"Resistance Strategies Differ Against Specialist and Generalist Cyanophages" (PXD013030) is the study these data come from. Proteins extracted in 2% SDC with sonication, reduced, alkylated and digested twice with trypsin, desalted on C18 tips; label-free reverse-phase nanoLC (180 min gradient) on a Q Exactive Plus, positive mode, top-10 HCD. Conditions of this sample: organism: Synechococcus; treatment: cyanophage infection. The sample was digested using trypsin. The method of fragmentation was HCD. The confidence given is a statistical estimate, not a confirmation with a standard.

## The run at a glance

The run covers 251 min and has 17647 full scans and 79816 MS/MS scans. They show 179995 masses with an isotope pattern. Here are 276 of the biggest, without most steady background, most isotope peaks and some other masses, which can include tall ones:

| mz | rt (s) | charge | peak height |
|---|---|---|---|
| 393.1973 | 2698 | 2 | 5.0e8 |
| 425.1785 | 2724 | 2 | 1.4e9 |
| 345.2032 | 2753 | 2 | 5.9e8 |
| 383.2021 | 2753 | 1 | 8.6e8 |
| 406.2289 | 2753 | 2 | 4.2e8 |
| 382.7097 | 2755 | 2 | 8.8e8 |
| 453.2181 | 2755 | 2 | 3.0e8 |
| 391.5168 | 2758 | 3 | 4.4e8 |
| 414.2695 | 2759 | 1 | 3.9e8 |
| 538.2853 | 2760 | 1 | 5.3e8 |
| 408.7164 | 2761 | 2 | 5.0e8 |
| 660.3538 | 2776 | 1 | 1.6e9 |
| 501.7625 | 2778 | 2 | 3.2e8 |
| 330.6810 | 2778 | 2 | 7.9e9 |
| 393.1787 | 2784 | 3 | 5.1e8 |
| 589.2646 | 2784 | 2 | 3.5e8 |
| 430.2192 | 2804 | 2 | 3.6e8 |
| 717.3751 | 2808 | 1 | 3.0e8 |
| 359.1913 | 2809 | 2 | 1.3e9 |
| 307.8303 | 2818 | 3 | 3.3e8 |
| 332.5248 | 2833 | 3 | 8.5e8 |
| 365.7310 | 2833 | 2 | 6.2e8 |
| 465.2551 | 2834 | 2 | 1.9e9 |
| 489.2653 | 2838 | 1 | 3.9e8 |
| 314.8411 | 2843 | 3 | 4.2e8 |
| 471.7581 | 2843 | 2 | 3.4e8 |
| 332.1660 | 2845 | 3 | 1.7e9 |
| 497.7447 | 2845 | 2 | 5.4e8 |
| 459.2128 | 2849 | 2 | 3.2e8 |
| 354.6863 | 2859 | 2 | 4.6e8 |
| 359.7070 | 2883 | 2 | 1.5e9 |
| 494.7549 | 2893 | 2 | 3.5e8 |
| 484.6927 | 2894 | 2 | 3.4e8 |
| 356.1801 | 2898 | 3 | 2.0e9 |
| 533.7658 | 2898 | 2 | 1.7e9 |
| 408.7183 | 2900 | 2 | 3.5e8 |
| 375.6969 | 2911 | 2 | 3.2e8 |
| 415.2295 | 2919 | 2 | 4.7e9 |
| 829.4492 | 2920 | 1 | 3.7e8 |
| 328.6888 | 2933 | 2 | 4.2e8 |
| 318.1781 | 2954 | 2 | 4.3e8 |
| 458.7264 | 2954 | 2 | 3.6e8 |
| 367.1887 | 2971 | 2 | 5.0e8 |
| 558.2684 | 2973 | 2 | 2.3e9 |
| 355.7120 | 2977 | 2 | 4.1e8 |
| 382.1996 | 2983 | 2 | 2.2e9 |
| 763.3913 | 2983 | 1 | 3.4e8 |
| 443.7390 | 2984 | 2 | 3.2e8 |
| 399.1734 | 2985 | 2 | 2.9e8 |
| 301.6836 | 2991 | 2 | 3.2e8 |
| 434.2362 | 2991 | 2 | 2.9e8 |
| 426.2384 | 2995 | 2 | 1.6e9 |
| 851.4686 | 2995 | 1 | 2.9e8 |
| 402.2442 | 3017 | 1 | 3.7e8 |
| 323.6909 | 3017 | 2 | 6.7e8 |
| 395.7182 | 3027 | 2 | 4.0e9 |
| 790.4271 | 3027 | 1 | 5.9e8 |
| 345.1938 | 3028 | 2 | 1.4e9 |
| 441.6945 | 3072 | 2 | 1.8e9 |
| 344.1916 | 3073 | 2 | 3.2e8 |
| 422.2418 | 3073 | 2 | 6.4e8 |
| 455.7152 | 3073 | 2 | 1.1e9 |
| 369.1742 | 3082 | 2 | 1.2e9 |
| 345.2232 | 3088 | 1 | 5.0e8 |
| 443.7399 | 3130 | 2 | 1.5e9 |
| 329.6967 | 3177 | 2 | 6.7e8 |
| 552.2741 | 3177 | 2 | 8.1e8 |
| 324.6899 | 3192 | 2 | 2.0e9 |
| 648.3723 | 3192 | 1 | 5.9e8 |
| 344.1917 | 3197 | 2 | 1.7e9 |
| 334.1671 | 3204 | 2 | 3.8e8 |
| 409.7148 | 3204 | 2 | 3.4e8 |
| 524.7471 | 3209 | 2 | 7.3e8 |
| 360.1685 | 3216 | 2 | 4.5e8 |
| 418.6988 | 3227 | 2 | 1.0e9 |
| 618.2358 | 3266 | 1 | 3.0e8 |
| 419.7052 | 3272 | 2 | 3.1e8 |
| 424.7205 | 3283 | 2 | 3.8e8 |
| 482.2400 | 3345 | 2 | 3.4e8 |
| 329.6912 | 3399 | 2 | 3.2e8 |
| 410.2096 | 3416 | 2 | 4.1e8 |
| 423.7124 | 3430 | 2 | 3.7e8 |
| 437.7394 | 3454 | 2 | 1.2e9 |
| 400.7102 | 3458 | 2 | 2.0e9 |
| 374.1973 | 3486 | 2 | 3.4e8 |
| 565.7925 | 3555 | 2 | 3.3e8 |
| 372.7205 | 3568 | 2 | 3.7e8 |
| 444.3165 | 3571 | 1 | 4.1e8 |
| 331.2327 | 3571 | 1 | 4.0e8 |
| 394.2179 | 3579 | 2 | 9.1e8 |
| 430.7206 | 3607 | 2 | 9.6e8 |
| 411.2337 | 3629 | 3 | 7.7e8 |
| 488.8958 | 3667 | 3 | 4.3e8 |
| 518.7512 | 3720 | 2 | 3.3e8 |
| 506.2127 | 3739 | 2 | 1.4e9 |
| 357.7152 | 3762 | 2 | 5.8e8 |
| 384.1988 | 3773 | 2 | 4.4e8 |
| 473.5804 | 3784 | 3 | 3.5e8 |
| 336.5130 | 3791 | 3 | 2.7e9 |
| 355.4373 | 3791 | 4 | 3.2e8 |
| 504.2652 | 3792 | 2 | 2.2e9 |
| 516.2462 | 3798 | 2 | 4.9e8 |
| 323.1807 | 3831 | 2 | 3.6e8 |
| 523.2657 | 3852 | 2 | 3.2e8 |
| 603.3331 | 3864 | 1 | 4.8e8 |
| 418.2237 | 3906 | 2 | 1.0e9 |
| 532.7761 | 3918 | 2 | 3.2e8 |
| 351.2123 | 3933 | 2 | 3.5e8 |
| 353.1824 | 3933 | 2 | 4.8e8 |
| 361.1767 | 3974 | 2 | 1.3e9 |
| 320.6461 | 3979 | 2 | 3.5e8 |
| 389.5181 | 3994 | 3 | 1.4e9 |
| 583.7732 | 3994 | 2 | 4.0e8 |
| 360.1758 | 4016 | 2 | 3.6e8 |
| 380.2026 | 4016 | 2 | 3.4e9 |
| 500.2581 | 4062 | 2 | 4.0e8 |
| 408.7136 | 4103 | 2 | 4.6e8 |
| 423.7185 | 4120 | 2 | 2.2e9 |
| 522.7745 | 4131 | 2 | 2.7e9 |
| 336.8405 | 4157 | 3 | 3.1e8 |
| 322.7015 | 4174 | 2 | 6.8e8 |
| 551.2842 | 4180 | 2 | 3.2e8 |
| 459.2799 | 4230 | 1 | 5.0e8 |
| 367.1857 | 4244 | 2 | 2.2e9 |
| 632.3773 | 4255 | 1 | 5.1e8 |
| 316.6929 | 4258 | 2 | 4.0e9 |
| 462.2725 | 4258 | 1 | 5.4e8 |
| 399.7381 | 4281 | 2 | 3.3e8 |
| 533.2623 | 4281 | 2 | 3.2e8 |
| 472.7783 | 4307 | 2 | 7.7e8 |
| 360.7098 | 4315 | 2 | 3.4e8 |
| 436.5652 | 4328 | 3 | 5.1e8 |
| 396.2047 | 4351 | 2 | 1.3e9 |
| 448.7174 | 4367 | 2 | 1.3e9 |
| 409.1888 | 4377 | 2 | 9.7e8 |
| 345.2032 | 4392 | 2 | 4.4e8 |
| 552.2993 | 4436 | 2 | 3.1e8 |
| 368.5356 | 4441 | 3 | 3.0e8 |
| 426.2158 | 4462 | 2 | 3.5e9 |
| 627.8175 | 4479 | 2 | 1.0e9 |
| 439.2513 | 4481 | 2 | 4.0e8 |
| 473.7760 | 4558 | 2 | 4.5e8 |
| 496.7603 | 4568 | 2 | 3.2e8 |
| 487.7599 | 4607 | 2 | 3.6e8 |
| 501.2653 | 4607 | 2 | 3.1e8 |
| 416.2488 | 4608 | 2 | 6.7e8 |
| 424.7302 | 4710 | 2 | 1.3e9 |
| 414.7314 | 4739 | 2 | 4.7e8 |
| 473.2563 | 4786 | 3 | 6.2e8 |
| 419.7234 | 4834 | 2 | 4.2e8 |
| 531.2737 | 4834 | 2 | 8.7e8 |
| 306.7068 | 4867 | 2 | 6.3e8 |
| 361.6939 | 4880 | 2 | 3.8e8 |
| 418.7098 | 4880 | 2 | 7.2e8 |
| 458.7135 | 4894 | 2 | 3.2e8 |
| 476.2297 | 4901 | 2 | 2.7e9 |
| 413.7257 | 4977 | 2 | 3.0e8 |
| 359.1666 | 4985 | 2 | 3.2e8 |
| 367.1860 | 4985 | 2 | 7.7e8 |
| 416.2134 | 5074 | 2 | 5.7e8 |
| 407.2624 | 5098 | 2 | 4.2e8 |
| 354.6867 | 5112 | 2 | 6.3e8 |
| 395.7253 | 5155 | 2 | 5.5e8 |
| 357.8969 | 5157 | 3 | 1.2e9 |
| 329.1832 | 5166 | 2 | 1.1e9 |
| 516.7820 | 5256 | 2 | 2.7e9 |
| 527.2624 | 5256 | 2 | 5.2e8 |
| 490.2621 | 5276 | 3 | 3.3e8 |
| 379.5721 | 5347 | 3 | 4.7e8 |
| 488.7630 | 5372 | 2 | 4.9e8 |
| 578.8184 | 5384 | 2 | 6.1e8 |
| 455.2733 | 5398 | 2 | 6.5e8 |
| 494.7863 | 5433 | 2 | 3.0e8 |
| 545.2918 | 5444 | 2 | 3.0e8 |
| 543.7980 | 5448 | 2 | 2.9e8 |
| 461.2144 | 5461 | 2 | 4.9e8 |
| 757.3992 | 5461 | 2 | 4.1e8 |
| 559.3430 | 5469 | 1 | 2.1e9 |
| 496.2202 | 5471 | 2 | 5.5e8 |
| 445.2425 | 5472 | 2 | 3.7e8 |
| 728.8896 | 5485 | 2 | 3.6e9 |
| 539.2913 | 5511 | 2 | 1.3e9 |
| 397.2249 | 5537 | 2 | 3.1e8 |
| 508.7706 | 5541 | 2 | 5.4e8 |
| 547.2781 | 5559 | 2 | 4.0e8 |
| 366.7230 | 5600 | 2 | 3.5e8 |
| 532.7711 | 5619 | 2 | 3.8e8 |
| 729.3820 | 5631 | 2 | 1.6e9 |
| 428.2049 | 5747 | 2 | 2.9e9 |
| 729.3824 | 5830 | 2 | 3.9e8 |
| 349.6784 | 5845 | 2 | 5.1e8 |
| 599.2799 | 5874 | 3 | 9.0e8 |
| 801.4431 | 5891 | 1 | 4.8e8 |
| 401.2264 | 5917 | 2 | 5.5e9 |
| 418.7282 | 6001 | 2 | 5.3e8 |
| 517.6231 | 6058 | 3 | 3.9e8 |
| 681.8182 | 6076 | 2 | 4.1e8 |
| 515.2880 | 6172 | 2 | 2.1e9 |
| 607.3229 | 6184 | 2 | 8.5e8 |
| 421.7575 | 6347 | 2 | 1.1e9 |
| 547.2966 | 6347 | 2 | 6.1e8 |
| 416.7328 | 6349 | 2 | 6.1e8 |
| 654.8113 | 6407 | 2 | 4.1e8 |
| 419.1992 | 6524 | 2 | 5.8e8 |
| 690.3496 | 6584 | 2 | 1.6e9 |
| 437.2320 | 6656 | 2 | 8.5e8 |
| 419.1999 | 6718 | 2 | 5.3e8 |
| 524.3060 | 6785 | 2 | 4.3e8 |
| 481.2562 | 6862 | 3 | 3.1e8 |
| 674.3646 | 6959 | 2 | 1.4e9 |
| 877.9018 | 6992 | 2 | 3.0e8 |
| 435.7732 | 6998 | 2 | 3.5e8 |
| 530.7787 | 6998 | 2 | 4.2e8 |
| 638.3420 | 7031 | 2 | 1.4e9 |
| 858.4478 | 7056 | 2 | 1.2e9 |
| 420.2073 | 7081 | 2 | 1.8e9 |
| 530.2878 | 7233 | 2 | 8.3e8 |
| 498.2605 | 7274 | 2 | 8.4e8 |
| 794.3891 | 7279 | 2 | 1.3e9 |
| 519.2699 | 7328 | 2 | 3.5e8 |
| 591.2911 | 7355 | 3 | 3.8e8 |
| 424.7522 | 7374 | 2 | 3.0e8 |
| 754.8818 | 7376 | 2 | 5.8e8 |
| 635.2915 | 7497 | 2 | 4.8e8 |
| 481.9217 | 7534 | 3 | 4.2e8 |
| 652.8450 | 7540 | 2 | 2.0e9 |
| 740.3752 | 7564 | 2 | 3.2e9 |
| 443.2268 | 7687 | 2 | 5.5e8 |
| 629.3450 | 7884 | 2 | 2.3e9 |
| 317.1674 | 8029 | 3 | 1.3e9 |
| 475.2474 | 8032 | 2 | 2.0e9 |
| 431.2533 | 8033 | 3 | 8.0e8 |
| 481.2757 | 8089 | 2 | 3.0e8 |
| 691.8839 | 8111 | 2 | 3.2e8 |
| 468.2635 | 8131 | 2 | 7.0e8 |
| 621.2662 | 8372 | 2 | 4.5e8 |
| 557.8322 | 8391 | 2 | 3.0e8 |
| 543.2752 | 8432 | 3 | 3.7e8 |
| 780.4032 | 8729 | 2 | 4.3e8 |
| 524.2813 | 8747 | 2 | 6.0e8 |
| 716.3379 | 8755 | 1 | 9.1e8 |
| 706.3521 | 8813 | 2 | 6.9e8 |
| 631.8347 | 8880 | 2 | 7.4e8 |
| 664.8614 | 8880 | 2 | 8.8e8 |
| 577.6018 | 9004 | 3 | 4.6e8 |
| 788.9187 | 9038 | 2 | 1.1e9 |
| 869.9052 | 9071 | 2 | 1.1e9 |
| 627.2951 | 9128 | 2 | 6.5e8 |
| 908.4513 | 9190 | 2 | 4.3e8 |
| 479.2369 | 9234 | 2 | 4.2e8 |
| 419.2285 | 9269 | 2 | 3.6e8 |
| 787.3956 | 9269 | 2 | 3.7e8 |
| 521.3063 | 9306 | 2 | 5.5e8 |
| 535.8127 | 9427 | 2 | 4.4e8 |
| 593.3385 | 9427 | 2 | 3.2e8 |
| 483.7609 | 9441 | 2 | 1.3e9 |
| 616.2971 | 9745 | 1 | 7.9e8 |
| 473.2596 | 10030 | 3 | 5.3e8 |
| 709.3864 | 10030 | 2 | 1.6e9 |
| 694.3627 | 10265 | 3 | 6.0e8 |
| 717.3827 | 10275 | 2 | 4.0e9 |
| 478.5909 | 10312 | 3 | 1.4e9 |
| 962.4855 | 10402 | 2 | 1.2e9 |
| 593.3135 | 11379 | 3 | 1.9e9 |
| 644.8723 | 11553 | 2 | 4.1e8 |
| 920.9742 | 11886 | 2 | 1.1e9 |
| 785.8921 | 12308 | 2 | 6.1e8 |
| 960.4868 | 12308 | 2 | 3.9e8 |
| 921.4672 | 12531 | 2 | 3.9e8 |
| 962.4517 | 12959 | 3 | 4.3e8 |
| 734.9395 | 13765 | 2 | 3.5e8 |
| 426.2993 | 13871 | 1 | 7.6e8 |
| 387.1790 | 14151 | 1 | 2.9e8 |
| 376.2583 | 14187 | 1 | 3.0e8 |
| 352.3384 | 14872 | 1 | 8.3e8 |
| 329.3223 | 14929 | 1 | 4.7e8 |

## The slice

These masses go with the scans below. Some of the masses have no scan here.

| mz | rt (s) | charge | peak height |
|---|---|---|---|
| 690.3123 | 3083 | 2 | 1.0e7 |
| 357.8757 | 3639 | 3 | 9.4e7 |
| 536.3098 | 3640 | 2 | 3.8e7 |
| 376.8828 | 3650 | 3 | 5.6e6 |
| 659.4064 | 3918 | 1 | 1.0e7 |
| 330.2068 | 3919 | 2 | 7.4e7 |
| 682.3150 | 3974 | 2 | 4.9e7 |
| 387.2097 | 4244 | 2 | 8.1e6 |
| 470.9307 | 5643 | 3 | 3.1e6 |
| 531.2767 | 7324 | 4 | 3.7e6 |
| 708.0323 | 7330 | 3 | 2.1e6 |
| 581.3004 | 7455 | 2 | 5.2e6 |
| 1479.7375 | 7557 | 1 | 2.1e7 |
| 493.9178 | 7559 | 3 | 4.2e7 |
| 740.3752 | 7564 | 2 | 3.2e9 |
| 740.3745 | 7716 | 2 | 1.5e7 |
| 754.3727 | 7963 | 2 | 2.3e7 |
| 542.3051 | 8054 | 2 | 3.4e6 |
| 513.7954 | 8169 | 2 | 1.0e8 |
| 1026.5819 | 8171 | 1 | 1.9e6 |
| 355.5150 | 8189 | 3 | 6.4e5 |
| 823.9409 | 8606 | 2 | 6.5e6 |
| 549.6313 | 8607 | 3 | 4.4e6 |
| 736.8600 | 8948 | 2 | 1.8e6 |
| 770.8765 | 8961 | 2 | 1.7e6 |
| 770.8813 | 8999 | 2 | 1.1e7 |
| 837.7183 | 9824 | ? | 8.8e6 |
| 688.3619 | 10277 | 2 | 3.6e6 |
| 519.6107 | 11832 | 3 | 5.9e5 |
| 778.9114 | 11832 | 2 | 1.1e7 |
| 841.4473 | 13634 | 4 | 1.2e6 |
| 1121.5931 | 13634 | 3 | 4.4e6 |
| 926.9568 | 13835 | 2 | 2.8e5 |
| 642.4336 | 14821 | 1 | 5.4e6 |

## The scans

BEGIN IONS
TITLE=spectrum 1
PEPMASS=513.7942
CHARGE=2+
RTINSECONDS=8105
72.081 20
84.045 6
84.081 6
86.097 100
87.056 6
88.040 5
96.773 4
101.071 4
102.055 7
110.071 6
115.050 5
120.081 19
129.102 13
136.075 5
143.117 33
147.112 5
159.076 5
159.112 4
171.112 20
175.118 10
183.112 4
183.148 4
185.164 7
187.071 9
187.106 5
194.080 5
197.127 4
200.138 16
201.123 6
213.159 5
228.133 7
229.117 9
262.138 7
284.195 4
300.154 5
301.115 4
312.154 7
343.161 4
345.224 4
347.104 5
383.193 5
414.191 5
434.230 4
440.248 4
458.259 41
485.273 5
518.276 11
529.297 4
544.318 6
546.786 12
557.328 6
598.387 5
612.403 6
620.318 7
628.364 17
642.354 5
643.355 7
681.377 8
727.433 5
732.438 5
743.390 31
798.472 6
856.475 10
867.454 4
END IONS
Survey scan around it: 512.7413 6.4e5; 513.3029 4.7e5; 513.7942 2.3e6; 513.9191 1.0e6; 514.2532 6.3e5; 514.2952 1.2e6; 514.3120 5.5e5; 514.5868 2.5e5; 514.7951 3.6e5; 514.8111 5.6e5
Candidate: GLIDAVPVDK [0.99]
Peak annotations:
72.081 V immonium
84.081 K-NH3 immonium
86.097 L/I immonium
88.040 D immonium
129.102 y1-H2O+
143.117 a2+
147.112 y1+
159.076 DA-CO internal
171.112 b2+
187.071 DA internal
197.127 VP internal
201.123 ID-CO internal
229.117 ID internal
262.138 y2+
284.195 b3+
300.154 IDA internal
312.154 PVD internal
383.193 DAVP internal
440.248 y4-H2O+
458.259 y4+
557.328 y5+
628.364 y6+
743.390 y7+
856.475 y8+

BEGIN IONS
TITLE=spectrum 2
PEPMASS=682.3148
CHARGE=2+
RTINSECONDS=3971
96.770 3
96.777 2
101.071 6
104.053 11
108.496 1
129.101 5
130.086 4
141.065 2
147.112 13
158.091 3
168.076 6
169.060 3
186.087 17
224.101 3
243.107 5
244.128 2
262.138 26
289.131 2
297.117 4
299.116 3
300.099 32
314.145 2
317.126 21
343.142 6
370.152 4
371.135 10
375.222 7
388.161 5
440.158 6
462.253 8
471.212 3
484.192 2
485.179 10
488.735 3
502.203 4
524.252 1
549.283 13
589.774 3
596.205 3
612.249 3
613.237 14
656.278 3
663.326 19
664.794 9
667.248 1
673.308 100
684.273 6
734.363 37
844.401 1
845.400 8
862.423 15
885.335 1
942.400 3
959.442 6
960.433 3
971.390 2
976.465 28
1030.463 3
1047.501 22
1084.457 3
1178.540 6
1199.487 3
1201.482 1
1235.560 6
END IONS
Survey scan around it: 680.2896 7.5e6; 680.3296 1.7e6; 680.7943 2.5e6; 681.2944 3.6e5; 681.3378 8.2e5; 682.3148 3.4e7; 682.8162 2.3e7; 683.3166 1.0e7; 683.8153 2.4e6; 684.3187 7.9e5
Candidate: QGMANQANSSIDK [0.99]
Peak annotations:
101.071 a1+
104.053 M immonium
129.101 y1-H2O+
130.086 y1-NH3+
147.112 y1+
158.091 a2+
168.076 b2-H2O+
169.060 b2-NH3+
186.087 b2+
243.107 NQ internal
244.128 y2-H2O+
262.138 y2+
289.131 a3+
299.116 b3-H2O+
300.099 b3-NH3+
314.145 ANQ internal
317.126 b3+
370.152 b4-H2O+
371.135 b4-NH3+
375.222 y3+
388.161 b4+
462.253 y4+
484.192 b5-H2O+
485.179 b5-NH3+
488.735 y9++
502.203 b5+
524.252 y10++
549.283 y5+
589.774 y11++
612.249 b6-H2O+
613.237 b6-NH3+
663.326 y6+
673.308 parent-H2O++
684.273 b7-NH3+
734.363 y7+
845.400 y8-NH3+
862.423 y8+
959.442 y9-NH3+
971.390 b10-H2O+
976.465 y9+
1047.501 y10+
1178.540 y11+
1235.560 y12+

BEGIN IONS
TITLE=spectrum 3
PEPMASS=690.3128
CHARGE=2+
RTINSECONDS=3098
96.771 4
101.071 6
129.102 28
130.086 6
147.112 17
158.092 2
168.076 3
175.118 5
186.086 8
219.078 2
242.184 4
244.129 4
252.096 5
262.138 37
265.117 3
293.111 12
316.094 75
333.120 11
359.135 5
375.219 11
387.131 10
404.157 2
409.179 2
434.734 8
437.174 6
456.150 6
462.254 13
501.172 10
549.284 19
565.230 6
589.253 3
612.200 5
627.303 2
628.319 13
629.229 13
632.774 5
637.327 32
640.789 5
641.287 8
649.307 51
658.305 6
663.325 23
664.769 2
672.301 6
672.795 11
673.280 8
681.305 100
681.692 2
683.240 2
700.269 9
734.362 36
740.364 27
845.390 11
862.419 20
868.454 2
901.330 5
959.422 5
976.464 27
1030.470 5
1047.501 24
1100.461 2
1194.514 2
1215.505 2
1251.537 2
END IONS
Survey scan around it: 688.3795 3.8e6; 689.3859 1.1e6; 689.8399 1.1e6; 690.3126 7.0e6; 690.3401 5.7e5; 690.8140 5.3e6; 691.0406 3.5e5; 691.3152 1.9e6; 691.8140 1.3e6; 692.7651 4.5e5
Compared with scan 2, this peptide measures about 16.00 Da heavier. The peaks in common include that scan's y3+, y4+, y5+, y6+, y7+, y8+, y9+ and y10+. Moved by the same mass: scan 2's b3+ to 333.120, b4+ to 404.157.
Candidate: QGM[Oxidation]ANQANSSIDK [0.99]
Peak annotations:
101.071 a1+
129.102 y1-H2O+
130.086 y1-NH3+
147.112 y1+
158.092 a2+
168.076 b2-H2O+
186.086 b2+
219.078 M[Oxidation]A internal
244.129 y2-H2O+
262.138 y2+
316.094 b3-NH3+
333.120 b3+
375.219 y3+
387.131 b4-NH3+
404.157 b4+
462.254 y4+
501.172 b5-NH3+
549.284 y5+
589.253 y11-NH3++
629.229 b6-NH3+
663.325 y6+
681.305 parent-H2O++
700.269 b7-NH3+
734.362 y7+
845.390 y8-NH3+
862.419 y8+
976.464 y9+
1030.470 y10-NH3+
1047.501 y10+
1100.461 b11-H2O+
1215.505 b12-H2O+

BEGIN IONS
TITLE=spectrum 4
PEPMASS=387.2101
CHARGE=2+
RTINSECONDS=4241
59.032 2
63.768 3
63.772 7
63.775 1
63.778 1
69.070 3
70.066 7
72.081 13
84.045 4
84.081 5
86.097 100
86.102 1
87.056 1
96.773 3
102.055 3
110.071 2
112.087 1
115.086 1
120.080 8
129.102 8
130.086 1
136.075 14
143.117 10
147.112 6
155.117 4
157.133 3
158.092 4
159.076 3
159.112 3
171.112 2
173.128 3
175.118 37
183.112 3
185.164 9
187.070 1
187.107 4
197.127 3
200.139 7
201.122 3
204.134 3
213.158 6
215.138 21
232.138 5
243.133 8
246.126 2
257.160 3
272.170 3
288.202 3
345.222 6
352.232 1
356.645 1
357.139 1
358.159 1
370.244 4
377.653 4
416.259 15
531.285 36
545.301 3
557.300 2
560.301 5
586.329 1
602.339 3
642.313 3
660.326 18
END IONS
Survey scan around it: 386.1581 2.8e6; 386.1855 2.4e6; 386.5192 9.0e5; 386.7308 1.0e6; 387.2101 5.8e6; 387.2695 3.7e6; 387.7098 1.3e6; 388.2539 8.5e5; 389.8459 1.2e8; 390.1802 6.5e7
Candidate: IEDAIGR [0.98]
Peak annotations:
84.045 E-H2O immonium
86.097 L/I immonium
102.055 E immonium
112.087 R-NH3 immonium
143.117 IG-CO internal
158.092 y1-NH3+
159.076 DA-CO internal
171.112 IG internal
175.118 y1+
187.070 DA internal
215.138 a2+
232.138 y2+
243.133 b2+
345.222 y3+
358.159 b3+
416.259 y4+
531.285 y5+
642.313 y6-H2O+
660.326 y6+

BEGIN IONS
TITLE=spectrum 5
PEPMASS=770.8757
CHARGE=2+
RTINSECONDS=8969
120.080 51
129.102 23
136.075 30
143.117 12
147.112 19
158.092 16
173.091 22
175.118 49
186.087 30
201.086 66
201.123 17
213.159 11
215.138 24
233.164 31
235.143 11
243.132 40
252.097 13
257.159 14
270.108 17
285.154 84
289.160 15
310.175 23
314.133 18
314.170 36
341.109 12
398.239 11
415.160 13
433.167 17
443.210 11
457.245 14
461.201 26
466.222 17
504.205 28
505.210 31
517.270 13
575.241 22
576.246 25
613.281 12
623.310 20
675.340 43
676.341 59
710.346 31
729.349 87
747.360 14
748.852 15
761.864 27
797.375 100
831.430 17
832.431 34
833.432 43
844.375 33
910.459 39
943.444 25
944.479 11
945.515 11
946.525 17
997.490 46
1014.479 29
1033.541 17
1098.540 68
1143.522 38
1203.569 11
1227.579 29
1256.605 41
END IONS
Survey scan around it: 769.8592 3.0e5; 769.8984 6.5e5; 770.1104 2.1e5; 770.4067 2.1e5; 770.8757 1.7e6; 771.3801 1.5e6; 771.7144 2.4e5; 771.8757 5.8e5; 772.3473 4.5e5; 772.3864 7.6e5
Candidate: AELETSISSGYLDR [0.99]
Peak annotations:
136.075 Y immonium
158.092 y1-NH3+
173.091 a2+
175.118 y1+
201.086 b2+
314.170 b3+
443.210 b4+
613.281 b6-H2O+
623.310 y5+
710.346 y6+
761.864 parent-H2O++
797.375 y7+
910.459 y8+
997.490 y9+
1098.540 y10+
1227.579 y11+
Another precursor seems to contribute: NAVIEAVDPDLDNR/2 at m/z 770.88, with b2+ 186.087, b3+ 285.154, y2+ 289.160, b4+ 398.239, y4+ 517.270, y6+ 729.349, y7+ 844.375, y8+ 943.444, y9+ 1014.479, y10+ 1143.522, y11+ 1256.605

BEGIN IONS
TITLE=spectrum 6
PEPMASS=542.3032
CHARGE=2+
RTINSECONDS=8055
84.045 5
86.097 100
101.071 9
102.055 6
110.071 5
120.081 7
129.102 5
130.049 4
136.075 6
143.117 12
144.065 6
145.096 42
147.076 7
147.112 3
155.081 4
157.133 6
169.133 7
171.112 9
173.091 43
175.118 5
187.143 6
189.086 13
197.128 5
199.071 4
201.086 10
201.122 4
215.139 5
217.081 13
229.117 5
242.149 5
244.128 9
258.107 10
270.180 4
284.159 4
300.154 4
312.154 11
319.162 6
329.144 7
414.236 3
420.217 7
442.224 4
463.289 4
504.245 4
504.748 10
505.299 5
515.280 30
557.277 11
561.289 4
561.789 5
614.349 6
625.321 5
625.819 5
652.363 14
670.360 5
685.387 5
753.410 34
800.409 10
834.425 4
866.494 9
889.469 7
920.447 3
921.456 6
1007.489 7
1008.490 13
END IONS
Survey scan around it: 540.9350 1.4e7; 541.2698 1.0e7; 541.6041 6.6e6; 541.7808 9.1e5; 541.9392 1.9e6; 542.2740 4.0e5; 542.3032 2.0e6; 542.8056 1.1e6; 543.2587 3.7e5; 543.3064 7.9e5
Relative to scan 1, the neutral mass is about 57.02 Da heavier. The peaks in common include scan 1's b2+ and y1+. Shifted by that mass: that scan's y2+ to 319.162, y4+ to 515.280, y5+ to 614.349, y6+ to 685.387, y7+ to 800.409.
Candidate: GLIDAVPVD[Carbamidomethyl]K [0.75] or something else [0.25]
Peak annotations:
86.097 L/I immonium
129.102 y1-H2O+
143.117 a2+
147.112 y1+
171.112 b2+
300.154 IDA internal
319.162 y2+
515.280 y4+
614.349 y5+
685.387 y6+
800.409 y7+

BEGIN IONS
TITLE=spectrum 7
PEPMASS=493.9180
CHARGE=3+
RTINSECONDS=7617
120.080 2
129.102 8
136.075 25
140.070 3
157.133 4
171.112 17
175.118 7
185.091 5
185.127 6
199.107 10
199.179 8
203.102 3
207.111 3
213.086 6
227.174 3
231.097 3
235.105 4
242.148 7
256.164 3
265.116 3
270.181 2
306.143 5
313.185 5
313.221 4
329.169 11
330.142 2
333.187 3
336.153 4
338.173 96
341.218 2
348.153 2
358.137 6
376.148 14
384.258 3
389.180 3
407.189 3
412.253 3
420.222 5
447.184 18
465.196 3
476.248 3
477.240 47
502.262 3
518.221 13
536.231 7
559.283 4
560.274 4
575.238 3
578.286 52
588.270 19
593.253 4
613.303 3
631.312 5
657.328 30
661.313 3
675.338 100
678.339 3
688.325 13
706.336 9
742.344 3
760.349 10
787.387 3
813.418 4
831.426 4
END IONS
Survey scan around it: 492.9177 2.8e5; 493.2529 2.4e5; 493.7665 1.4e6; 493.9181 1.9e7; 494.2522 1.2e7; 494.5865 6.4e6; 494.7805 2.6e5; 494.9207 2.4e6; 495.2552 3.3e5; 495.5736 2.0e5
Candidate: ETYAALGVPTGSASR [0.99]
Peak annotations:
136.075 Y immonium
157.133 AL-CO internal
171.112 LG internal
175.118 y1+
185.127 AL internal
199.107 PT internal
203.102 a2+
207.111 YA-CO internal
213.086 b2-H2O+
231.097 b2+
235.105 YA internal
242.148 ALG internal
256.164 AAL internal
265.116 TY internal
270.181 LGV internal
306.143 YAA internal
313.185 AALG internal
329.169 y7-H2O++
333.187 y3+
336.153 TYA internal
338.173 y7++
341.218 ALGV internal
376.148 b3-H2O+
407.189 TYAA internal
420.222 y4+
447.184 b4-H2O+
465.196 b4+
477.240 y5+
518.221 b5-H2O+
536.231 b5+
560.274 y6-H2O+
578.286 y6+
631.312 b6-H2O+
657.328 y7-H2O+
675.338 y7+
678.339 a7+
688.325 b7-H2O+
706.336 b7+
787.387 b8-H2O+
813.418 y9-H2O+
831.426 y9+

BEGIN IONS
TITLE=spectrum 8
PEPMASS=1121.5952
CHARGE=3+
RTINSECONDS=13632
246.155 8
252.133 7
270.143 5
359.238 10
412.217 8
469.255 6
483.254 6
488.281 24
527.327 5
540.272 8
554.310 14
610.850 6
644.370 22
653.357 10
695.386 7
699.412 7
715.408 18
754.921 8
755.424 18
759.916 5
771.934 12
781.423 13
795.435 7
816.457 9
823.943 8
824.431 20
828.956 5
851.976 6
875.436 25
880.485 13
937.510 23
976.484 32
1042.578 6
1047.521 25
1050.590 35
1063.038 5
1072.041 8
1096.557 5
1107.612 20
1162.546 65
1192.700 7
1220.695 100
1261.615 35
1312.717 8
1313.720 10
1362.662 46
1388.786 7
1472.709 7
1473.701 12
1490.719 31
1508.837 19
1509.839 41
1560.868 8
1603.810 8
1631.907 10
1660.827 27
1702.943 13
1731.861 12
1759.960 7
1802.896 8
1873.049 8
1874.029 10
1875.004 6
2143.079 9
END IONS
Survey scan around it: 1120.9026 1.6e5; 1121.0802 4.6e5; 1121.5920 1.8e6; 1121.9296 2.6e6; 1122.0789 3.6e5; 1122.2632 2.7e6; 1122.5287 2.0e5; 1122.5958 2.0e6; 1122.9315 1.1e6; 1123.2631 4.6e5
Candidate: RQPEALELIGLPATAAAGLQTVDATC[Carbamidomethyl]AGVELAR [0.99]
Peak annotations:
246.155 y2+
252.133 PAT-H2O internal
270.143 PAT internal
359.238 y3+
412.217 PATAA internal
469.255 b8++
483.254 PATAAA internal
488.281 y4+
554.310 b10++
610.850 b11++
644.370 y6+
695.386 b6+
715.408 y7+
771.934 b15-H2O++
816.457 b16++
851.976 b17++
875.436 y8+
880.485 b18++
937.510 b8+
976.484 y9+
1042.578 b21-H2O++
1047.521 y10+
1050.590 b9+
1063.038 y22-H2O++
1072.041 y22++
1107.612 b10+
1162.546 y11+
1192.700 a11+
1220.695 b11+
1261.615 y12+
1362.662 y13+
1388.786 b13+
1472.709 y14-H2O+
1473.701 y14-NH3+
1490.719 y14+
1560.868 b15+
1603.810 y15+
1631.907 b16+
1660.827 y16+
1702.943 b17+
1731.861 y17+
1759.960 b18+
1802.896 y18+
1873.049 b19+
2143.079 y22+

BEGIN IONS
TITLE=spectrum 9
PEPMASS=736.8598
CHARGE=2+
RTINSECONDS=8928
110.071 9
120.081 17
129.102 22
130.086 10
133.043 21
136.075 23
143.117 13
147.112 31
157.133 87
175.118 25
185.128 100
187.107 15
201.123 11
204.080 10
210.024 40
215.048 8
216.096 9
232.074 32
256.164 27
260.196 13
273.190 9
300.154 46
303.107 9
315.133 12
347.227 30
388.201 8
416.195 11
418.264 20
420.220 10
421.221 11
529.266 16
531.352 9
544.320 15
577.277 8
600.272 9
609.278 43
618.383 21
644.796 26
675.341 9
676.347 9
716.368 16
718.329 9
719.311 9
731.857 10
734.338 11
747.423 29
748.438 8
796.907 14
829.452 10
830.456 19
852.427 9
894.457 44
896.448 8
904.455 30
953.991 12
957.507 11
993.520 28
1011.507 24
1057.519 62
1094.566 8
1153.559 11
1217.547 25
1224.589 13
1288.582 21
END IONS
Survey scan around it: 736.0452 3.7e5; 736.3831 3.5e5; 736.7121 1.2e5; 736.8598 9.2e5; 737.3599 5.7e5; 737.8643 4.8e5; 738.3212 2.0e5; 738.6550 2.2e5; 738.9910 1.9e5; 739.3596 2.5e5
Candidate: LAAC[Carbamidomethyl]YM[Oxidation]ESLASLK [0.99]
Peak annotations:
129.102 y1-H2O+
130.086 y1-NH3+
133.043 C(cam) immonium
136.075 Y immonium
147.112 y1+
157.133 a2+
185.128 b2+
201.123 SL internal
204.080 AC[Carbamidomethyl]-CO internal
232.074 AC[Carbamidomethyl] internal
256.164 b3+
260.196 y2+
347.227 y3+
388.201 a4+
416.195 b4+
418.264 y4+
529.266 y9++
531.352 y5+
577.277 y10-CH4SO++
600.272 y10-H2O++
609.278 y10++
618.383 y6+
644.796 y11++
747.423 y7+
830.456 y8-CH4SO+
894.457 y8+
993.520 y9-CH4SO+
1057.519 y9+
1217.547 y10+
1224.589 y11-CH4SO+
1288.582 y11+
Another precursor seems to contribute: ALDVSQLQEQHQLGDAQLGR/3 at m/z 736.04, with y1+ 175.118, b3+ 300.154, y5+ 544.320, y7+ 716.368, y8+ 829.452, y9+ 957.507, y10+ 1094.566

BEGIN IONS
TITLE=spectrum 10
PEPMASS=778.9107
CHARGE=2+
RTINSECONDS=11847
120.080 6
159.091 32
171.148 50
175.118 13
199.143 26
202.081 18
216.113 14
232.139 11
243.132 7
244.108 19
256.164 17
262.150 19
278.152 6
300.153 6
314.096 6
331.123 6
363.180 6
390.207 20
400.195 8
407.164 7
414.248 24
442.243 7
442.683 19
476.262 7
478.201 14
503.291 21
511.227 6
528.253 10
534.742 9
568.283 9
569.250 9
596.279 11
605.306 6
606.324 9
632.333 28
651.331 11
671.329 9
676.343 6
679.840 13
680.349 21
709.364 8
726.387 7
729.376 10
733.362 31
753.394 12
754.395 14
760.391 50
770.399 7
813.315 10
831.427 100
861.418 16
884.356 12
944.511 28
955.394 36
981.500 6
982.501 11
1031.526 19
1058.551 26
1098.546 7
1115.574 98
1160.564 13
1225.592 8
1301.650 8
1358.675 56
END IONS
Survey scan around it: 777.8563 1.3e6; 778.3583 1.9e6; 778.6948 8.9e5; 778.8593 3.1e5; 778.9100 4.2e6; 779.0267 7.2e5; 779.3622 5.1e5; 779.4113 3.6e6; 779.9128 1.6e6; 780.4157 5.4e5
Candidate: VVGWGNLAQELQSR [0.99]
Peak annotations:
159.091 W immonium
171.148 a2+
175.118 y1+
199.143 b2+
216.113 GW-CO internal
243.132 EL internal
244.108 GW internal
256.164 b3+
262.150 y2+
390.207 y3+
400.195 VGWG internal
414.248 a4+
442.243 b4+
503.291 y4+
596.279 b6-NH3+
632.333 y5+
651.331 y11++
671.329 y12-NH3++
679.840 y12++
709.364 b7-NH3+
726.387 b7+
729.376 y13++
760.391 y6+
770.399 parent-NH3++
831.427 y7+
944.511 y8+
1058.551 y9+
1098.546 y10-NH3+
1115.574 y10+
1301.650 y11+
1358.675 y12+
Another precursor seems to contribute: SNEDQDIFSQLMK/2 at m/z 777.86, with b2+ 202.081, y2+ 278.152, b3+ 331.123, y5+ 606.324, y6+ 753.394, y8+ 981.500

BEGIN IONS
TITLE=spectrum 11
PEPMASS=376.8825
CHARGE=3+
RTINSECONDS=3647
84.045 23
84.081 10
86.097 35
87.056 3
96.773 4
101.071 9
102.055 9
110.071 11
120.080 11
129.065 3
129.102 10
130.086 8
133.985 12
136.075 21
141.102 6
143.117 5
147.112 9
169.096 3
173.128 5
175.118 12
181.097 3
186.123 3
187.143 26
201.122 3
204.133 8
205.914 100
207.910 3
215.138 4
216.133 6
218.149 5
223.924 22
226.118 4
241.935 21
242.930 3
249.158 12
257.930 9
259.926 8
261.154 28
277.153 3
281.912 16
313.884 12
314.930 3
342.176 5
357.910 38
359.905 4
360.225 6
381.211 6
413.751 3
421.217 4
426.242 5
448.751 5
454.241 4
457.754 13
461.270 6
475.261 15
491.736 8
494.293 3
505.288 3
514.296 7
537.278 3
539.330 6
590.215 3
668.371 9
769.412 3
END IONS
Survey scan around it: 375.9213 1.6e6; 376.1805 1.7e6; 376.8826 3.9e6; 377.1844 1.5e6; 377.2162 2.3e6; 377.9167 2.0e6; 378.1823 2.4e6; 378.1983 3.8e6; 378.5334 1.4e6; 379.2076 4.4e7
Candidate: unknown

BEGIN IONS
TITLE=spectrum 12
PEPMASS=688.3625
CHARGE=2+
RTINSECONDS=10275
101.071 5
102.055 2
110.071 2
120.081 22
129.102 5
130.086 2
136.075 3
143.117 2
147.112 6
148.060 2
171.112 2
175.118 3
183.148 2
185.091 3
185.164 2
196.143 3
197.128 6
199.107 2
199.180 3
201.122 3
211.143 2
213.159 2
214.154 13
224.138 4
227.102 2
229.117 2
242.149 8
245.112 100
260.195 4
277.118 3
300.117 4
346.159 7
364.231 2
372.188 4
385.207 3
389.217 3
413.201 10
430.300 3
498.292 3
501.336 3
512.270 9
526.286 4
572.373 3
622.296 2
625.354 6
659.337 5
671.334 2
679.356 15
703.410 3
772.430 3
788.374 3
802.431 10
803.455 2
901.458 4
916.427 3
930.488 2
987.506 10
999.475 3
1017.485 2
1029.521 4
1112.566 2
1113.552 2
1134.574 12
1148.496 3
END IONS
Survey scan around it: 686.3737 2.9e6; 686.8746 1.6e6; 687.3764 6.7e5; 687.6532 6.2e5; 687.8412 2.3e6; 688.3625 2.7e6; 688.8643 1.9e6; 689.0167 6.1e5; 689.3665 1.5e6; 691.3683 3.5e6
Candidate: QLFGQDDAAGLLK [0.99]
Peak annotations:
101.071 a1+
120.081 F immonium
129.102 y1-H2O+
130.086 y1-NH3+
147.112 y1+
214.154 a2+
224.138 b2-H2O+
242.149 b2+
260.195 y2+
372.188 b3-NH3+
389.217 b3+
430.300 y4+
501.336 y5+
572.373 y6+
679.356 parent-H2O++
802.431 y8+
930.488 y9+
987.506 y10+
1134.574 y11+

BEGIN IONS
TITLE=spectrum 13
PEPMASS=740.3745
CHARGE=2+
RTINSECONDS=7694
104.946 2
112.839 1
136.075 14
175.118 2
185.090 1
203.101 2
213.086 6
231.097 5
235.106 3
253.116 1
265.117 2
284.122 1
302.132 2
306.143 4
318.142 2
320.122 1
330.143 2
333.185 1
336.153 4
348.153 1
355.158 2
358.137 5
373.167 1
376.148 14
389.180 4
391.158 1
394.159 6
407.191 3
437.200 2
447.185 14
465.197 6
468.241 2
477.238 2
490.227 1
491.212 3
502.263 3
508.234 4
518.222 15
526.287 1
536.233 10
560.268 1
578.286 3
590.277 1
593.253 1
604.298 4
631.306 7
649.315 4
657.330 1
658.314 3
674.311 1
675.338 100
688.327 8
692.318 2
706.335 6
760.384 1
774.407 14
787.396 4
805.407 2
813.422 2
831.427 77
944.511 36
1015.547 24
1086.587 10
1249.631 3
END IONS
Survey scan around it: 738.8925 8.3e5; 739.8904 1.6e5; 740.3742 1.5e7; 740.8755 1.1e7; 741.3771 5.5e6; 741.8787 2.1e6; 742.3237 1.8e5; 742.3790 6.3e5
Same neutral mass as scan 7, in a different charge state. The peaks in common include scan 7's b5+, b7+, y1+, y3+, y5+, y6+, y7+ and y9+.
Candidate: ETYAALGVPTGSASR [0.99]
Peak annotations:
136.075 Y immonium
175.118 y1+
203.101 a2+
213.086 b2-H2O+
231.097 b2+
235.106 YA internal
265.117 TY internal
306.143 YAA internal
318.142 TYA-H2O internal
333.185 y3+
336.153 TYA internal
376.148 b3-H2O+
394.159 b3+
407.191 TYAA internal
437.200 a4+
447.185 b4-H2O+
465.197 b4+
477.238 y5+
508.234 a5+
518.222 b5-H2O+
536.233 b5+
578.286 y6+
631.306 b6-H2O+
649.315 b6+
657.330 y7-H2O+
658.314 y7-NH3+
675.338 y7+
688.327 b7-H2O+
706.335 b7+
774.407 y8+
787.396 b8-H2O+
805.407 b8+
813.422 y9-H2O+
831.427 y9+
944.511 y10+
1015.547 y11+
1086.587 y12+

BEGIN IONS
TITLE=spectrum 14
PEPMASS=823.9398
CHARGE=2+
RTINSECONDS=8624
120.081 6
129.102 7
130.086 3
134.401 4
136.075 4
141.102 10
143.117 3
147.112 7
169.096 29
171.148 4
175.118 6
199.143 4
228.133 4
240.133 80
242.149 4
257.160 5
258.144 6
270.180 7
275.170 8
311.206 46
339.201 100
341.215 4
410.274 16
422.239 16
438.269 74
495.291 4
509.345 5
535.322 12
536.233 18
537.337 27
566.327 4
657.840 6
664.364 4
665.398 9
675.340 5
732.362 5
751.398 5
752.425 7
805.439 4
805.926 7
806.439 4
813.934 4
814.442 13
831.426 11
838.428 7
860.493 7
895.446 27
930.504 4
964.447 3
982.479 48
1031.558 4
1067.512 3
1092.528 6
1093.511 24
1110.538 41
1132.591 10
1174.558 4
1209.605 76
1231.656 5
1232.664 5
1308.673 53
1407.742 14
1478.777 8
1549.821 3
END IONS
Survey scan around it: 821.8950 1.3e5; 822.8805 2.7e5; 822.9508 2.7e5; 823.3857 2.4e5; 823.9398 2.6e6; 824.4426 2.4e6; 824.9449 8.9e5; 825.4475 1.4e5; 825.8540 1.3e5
Candidate: PAAVVVQSGSSELFQK [0.99]
Peak annotations:
120.081 F immonium
129.102 y1-H2O+
130.086 y1-NH3+
141.102 a2+
147.112 y1+
169.096 b2+
171.148 VV-CO internal
199.143 VV internal
228.133 VQ internal
240.133 b3+
242.149 AAV internal
257.160 y2-H2O+
258.144 y2-NH3+
270.180 AVV internal
275.170 y2+
311.206 a4+
339.201 b4+
341.215 AAVV internal
410.274 a5+
422.239 y3+
438.269 b5+
509.345 a6+
535.322 y4+
537.337 b6+
664.364 y5+
665.398 b7+
751.398 y6+
752.425 b8+
838.428 y7+
895.446 y8+
982.479 y9+
1092.528 y10-H2O+
1093.511 y10-NH3+
1110.538 y10+
1209.605 y11+
1308.673 y12+
1407.742 y13+
1478.777 y14+
1549.821 y15+

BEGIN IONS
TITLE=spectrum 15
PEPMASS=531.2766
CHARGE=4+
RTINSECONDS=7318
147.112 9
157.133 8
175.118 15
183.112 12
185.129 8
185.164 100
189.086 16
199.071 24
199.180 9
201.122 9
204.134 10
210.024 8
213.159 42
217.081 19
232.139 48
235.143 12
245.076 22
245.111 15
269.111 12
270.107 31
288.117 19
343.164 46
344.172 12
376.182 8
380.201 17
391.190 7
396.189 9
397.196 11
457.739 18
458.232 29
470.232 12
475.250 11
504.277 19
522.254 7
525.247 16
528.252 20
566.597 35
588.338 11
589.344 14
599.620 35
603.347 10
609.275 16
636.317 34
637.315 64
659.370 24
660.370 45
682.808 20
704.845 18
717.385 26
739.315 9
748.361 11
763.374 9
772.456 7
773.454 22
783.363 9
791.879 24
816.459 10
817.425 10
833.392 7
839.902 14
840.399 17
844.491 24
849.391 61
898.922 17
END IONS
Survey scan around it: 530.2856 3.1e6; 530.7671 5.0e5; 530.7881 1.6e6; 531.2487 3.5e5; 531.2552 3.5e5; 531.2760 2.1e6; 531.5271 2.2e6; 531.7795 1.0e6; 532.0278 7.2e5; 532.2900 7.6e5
Candidate: VILVDSSHGEVDRPSLADGR [0.90]
Peak annotations:
157.133 LA-CO internal
175.118 y1+
183.112 SL-H2O internal
185.129 LA internal
185.164 a2+
201.122 SL internal
213.159 b2+
232.139 y2+
470.232 y13+++
528.252 y15+++
566.597 y16+++
599.620 y17+++
636.317 y12++
637.315 y18+++
704.845 y13++
748.361 y14++
783.363 y15-NH3++
791.879 y15++
849.391 y16++
898.922 y17++
Another precursor seems to contribute: DTALAIVNDK/2 at m/z 530.29, with y1+ 147.112, b2+ 217.081, b3+ 288.117, y3+ 376.182, y4+ 475.250, y6+ 659.370, y7+ 772.456

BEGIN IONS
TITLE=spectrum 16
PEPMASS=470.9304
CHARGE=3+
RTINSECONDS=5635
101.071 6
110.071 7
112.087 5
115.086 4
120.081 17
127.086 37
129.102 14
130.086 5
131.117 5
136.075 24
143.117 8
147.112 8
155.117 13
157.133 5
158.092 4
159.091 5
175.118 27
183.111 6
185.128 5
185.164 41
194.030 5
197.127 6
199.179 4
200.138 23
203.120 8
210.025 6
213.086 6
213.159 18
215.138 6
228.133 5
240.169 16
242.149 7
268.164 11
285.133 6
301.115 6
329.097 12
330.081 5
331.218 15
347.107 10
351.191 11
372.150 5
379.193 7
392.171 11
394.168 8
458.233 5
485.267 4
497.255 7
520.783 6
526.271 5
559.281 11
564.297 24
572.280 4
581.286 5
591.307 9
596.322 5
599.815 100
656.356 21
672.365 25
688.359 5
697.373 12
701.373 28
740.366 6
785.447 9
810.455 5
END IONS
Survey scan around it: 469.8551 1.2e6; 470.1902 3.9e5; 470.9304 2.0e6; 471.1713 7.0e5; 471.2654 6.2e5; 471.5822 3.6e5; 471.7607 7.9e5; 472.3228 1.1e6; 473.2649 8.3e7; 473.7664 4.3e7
Candidate: VLASAANLQPDRR [0.99]
Peak annotations:
101.071 Q immonium
112.087 R-NH3 immonium
158.092 y1-NH3+
175.118 y1+
185.164 a2+
213.159 b2+
331.218 y2+
485.267 y8++
520.783 y9++
526.271 y4-NH3+
564.297 y10++
591.307 y11-NH3++
599.815 y11++
656.356 y12++

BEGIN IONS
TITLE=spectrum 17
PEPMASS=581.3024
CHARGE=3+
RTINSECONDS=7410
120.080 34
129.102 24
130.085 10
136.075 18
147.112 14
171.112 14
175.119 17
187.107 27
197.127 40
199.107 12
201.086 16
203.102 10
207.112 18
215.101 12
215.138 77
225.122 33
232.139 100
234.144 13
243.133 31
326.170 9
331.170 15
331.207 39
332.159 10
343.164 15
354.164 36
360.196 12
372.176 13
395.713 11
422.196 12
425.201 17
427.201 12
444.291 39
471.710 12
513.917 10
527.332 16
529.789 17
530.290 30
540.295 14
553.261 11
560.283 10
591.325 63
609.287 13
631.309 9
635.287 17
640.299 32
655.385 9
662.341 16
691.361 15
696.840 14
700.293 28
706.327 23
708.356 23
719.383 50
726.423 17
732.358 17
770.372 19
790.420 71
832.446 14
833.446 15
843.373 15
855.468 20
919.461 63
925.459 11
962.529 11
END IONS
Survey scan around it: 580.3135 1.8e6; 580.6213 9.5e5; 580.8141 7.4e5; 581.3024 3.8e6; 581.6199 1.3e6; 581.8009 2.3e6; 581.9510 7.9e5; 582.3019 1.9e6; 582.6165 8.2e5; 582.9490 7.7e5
Candidate: no reliable match

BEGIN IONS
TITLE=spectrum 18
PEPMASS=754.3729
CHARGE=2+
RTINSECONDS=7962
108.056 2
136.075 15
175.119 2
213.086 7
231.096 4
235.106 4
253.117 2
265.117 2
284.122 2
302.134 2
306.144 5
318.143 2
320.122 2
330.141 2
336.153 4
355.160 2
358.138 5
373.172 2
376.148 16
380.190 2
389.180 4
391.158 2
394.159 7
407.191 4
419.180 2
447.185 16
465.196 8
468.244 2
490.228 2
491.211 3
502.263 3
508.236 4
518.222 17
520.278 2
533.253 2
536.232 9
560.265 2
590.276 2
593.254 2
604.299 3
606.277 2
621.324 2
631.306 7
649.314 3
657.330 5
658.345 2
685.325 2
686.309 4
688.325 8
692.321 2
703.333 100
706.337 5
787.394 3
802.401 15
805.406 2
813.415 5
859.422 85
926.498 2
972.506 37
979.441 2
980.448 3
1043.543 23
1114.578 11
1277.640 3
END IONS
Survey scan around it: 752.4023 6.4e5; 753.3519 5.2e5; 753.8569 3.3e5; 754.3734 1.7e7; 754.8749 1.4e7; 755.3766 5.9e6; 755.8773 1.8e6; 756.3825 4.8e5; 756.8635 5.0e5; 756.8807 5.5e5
Candidate: ETYAALGVPTGS[Formyl]ASR [0.35] or ETYAALGVPTGSAS[Formyl]R [0.35] or ETYAALGVPT[Formyl]GSASR [0.15]
These differ only in where the modification sits.
Peak annotations for the leading candidate:
136.075 Y immonium
175.119 y1+
213.086 b2-H2O+
231.096 b2+
235.106 YA internal
265.117 TY internal
306.144 YAA internal
318.143 TYA-H2O internal
336.153 TYA internal
376.148 b3-H2O+
394.159 b3+
407.191 TYAA internal
447.185 b4-H2O+
465.196 b4+
508.236 a5+
518.222 b5-H2O+
536.232 b5+
606.277 y6+
621.324 a6+
631.306 b6-H2O+
649.314 b6+
685.325 y7-H2O+
686.309 y7-NH3+
688.325 b7-H2O+
703.333 y7+
706.337 b7+
787.394 b8-H2O+
802.401 y8+
805.406 b8+
859.422 y9+
972.506 y10+
1043.543 y11+
1114.578 y12+
1277.640 y13+

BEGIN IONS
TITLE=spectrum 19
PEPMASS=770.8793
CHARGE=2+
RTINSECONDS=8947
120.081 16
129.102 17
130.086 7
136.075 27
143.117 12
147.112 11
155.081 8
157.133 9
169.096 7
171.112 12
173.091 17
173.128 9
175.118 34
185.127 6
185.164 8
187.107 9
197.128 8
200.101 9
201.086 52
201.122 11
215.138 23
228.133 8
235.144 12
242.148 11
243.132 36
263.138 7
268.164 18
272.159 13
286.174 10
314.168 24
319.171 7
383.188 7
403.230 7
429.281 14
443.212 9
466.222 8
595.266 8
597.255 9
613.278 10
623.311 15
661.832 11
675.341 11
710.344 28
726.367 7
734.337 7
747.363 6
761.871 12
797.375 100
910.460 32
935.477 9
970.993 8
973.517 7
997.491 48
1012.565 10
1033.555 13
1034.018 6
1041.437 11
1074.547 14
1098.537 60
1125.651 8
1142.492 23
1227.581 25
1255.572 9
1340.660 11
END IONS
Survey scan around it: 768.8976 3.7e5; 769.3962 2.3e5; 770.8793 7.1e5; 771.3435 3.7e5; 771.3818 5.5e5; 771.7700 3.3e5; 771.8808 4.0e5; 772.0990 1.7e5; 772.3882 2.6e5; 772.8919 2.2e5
The same precursor as scan 5 and at about the same time. Shared peaks include that scan's y1+, y5+, y6+, y7+, y8+, y9+, y10+ and y11+.
Candidate: AELETSISSGYLDR [0.99]
Peak annotations:
136.075 Y immonium
173.091 a2+
173.128 SI-CO internal
175.118 y1+
201.086 b2+
201.122 SI internal
215.138 EL-CO internal
243.132 EL internal
286.174 a3+
314.168 b3+
403.230 y3+
443.212 b4+
613.278 b6-H2O+
623.311 y5+
661.832 y12-H2O++
710.344 y6+
726.367 b7-H2O+
761.871 parent-H2O++
797.375 y7+
910.460 y8+
997.491 y9+
1098.537 y10+
1227.581 y11+
1340.660 y12+

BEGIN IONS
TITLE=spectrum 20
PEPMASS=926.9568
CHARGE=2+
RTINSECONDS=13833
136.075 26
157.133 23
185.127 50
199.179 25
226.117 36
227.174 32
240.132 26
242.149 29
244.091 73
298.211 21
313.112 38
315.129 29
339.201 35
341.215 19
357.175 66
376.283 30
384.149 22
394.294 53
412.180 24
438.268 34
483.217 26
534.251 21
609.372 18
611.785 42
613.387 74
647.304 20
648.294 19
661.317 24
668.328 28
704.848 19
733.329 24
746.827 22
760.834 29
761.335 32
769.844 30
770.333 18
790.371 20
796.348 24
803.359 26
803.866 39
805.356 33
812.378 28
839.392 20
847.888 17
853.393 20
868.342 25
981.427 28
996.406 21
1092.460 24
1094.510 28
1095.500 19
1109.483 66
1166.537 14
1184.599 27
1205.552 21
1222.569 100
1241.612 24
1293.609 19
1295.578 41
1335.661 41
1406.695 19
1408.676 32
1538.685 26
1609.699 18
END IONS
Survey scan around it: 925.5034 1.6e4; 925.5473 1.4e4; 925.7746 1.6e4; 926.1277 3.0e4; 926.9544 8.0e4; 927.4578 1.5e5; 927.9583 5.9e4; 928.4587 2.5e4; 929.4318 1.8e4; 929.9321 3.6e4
Candidate: unknown

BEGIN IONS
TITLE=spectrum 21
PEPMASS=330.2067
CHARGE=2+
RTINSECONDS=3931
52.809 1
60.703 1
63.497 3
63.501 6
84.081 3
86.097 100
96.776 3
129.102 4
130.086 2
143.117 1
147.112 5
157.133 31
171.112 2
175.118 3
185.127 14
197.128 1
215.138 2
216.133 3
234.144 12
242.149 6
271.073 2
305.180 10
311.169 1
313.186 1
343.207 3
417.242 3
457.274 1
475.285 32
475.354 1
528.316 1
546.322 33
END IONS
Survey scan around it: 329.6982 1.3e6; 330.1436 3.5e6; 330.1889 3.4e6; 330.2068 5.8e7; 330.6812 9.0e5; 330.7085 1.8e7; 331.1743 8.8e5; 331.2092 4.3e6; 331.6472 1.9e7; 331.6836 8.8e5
Candidate: LAGLASK [0.99]
Peak annotations:
84.081 K-NH3 immonium
86.097 L/I immonium
129.102 y1-H2O+
130.086 y1-NH3+
143.117 GL-CO internal
147.112 y1+
157.133 a2+
171.112 GL internal
185.127 b2+
216.133 y2-H2O+
234.144 y2+
242.149 b3+
305.180 y3+
313.186 AGLA internal
457.274 y5-H2O+
475.285 y5+
528.316 y6-H2O+
546.322 y6+

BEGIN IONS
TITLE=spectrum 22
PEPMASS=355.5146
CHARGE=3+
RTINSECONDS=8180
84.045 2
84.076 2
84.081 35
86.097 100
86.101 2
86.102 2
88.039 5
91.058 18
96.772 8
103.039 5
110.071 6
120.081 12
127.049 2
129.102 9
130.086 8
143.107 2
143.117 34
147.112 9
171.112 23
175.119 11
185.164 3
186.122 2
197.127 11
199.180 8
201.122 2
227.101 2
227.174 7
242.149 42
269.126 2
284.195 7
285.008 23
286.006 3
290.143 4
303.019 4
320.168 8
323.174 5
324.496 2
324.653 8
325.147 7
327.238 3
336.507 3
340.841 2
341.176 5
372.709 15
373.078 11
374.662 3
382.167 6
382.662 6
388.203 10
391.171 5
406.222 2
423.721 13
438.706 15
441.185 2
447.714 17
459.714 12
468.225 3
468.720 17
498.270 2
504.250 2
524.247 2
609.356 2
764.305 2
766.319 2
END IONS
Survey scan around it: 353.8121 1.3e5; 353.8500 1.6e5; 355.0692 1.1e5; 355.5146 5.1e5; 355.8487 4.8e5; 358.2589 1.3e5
Candidate: unassigned

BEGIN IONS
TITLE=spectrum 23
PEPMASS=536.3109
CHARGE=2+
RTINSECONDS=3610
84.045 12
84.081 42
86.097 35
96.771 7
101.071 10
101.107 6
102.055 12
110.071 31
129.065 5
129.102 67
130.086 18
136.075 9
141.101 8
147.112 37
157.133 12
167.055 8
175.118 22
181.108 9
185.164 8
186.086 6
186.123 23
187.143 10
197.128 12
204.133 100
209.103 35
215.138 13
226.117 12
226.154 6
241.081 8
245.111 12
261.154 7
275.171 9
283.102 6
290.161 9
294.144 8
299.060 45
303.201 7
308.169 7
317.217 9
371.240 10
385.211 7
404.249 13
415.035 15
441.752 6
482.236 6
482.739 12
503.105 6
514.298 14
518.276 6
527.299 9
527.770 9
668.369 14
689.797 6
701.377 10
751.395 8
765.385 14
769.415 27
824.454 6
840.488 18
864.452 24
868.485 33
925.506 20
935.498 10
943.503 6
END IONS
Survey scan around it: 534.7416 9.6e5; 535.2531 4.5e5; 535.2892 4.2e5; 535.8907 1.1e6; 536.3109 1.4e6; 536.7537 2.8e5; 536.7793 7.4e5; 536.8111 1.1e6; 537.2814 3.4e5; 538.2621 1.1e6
Candidate: TIRPAETVGK [0.99]
Peak annotations:
84.045 E-H2O immonium
84.081 K-NH3 immonium
86.097 L/I immonium
101.107 K immonium
102.055 E immonium
129.102 y1-H2O+
130.086 y1-NH3+
147.112 y1+
186.123 y2-H2O+
187.143 a2+
197.128 b2-H2O+
204.133 y2+
215.138 b2+
303.201 y3+
371.240 b3+
385.211 b7++
404.249 y4+
527.299 parent-H2O++
668.369 b6+
701.377 y7+
769.415 b7+
840.488 a8+
868.485 b8+
925.506 b9+

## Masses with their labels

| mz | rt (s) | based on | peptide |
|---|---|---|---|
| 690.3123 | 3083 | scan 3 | QGM[Oxidation]ANQANSSIDK |
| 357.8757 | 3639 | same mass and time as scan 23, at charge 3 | TIRPAETVGK |
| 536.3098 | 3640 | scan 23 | TIRPAETVGK |
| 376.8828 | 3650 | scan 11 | no label |
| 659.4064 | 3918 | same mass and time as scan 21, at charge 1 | LAGLASK |
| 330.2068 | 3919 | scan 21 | LAGLASK |
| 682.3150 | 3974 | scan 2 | QGMANQANSSIDK |
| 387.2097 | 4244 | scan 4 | IEDAIGR |
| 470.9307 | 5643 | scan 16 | VLASAANLQPDRR |
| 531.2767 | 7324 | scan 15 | VILVDSSHGEVDRPSLADGR |
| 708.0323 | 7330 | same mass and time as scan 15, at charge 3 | VILVDSSHGEVDRPSLADGR |
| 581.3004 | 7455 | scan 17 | no label |
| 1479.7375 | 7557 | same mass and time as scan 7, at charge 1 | ETYAALGVPTGSASR |
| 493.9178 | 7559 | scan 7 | ETYAALGVPTGSASR |
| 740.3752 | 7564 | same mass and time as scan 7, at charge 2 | ETYAALGVPTGSASR |
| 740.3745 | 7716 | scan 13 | ETYAALGVPTGSASR |
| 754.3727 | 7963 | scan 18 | ETYAALGVPTGS[Formyl]ASR (site uncertain) |
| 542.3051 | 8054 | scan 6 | GLIDAVPVD[Carbamidomethyl]K (uncertain) |
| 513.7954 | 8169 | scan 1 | GLIDAVPVDK |
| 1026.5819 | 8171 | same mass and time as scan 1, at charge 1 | GLIDAVPVDK |
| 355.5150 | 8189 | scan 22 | no label |
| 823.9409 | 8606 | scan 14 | PAAVVVQSGSSELFQK |
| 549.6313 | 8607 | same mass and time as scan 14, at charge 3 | PAAVVVQSGSSELFQK |
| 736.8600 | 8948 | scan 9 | LAAC[Carbamidomethyl]YM[Oxidation]ESLASLK |
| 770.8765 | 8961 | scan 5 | AELETSISSGYLDR |
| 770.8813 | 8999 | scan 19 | AELETSISSGYLDR |
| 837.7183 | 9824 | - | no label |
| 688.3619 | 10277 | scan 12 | QLFGQDDAAGLLK |
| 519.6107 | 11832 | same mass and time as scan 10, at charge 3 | VVGWGNLAQELQSR |
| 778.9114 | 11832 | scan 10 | VVGWGNLAQELQSR |
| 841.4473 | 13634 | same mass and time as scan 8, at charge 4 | RQPEALELIGLPATAAAGLQTVDATC[Carbamidomethyl]AGVELAR |
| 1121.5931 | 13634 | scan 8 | RQPEALELIGLPATAAAGLQTVDATC[Carbamidomethyl]AGVELAR |
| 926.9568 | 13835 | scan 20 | no label |
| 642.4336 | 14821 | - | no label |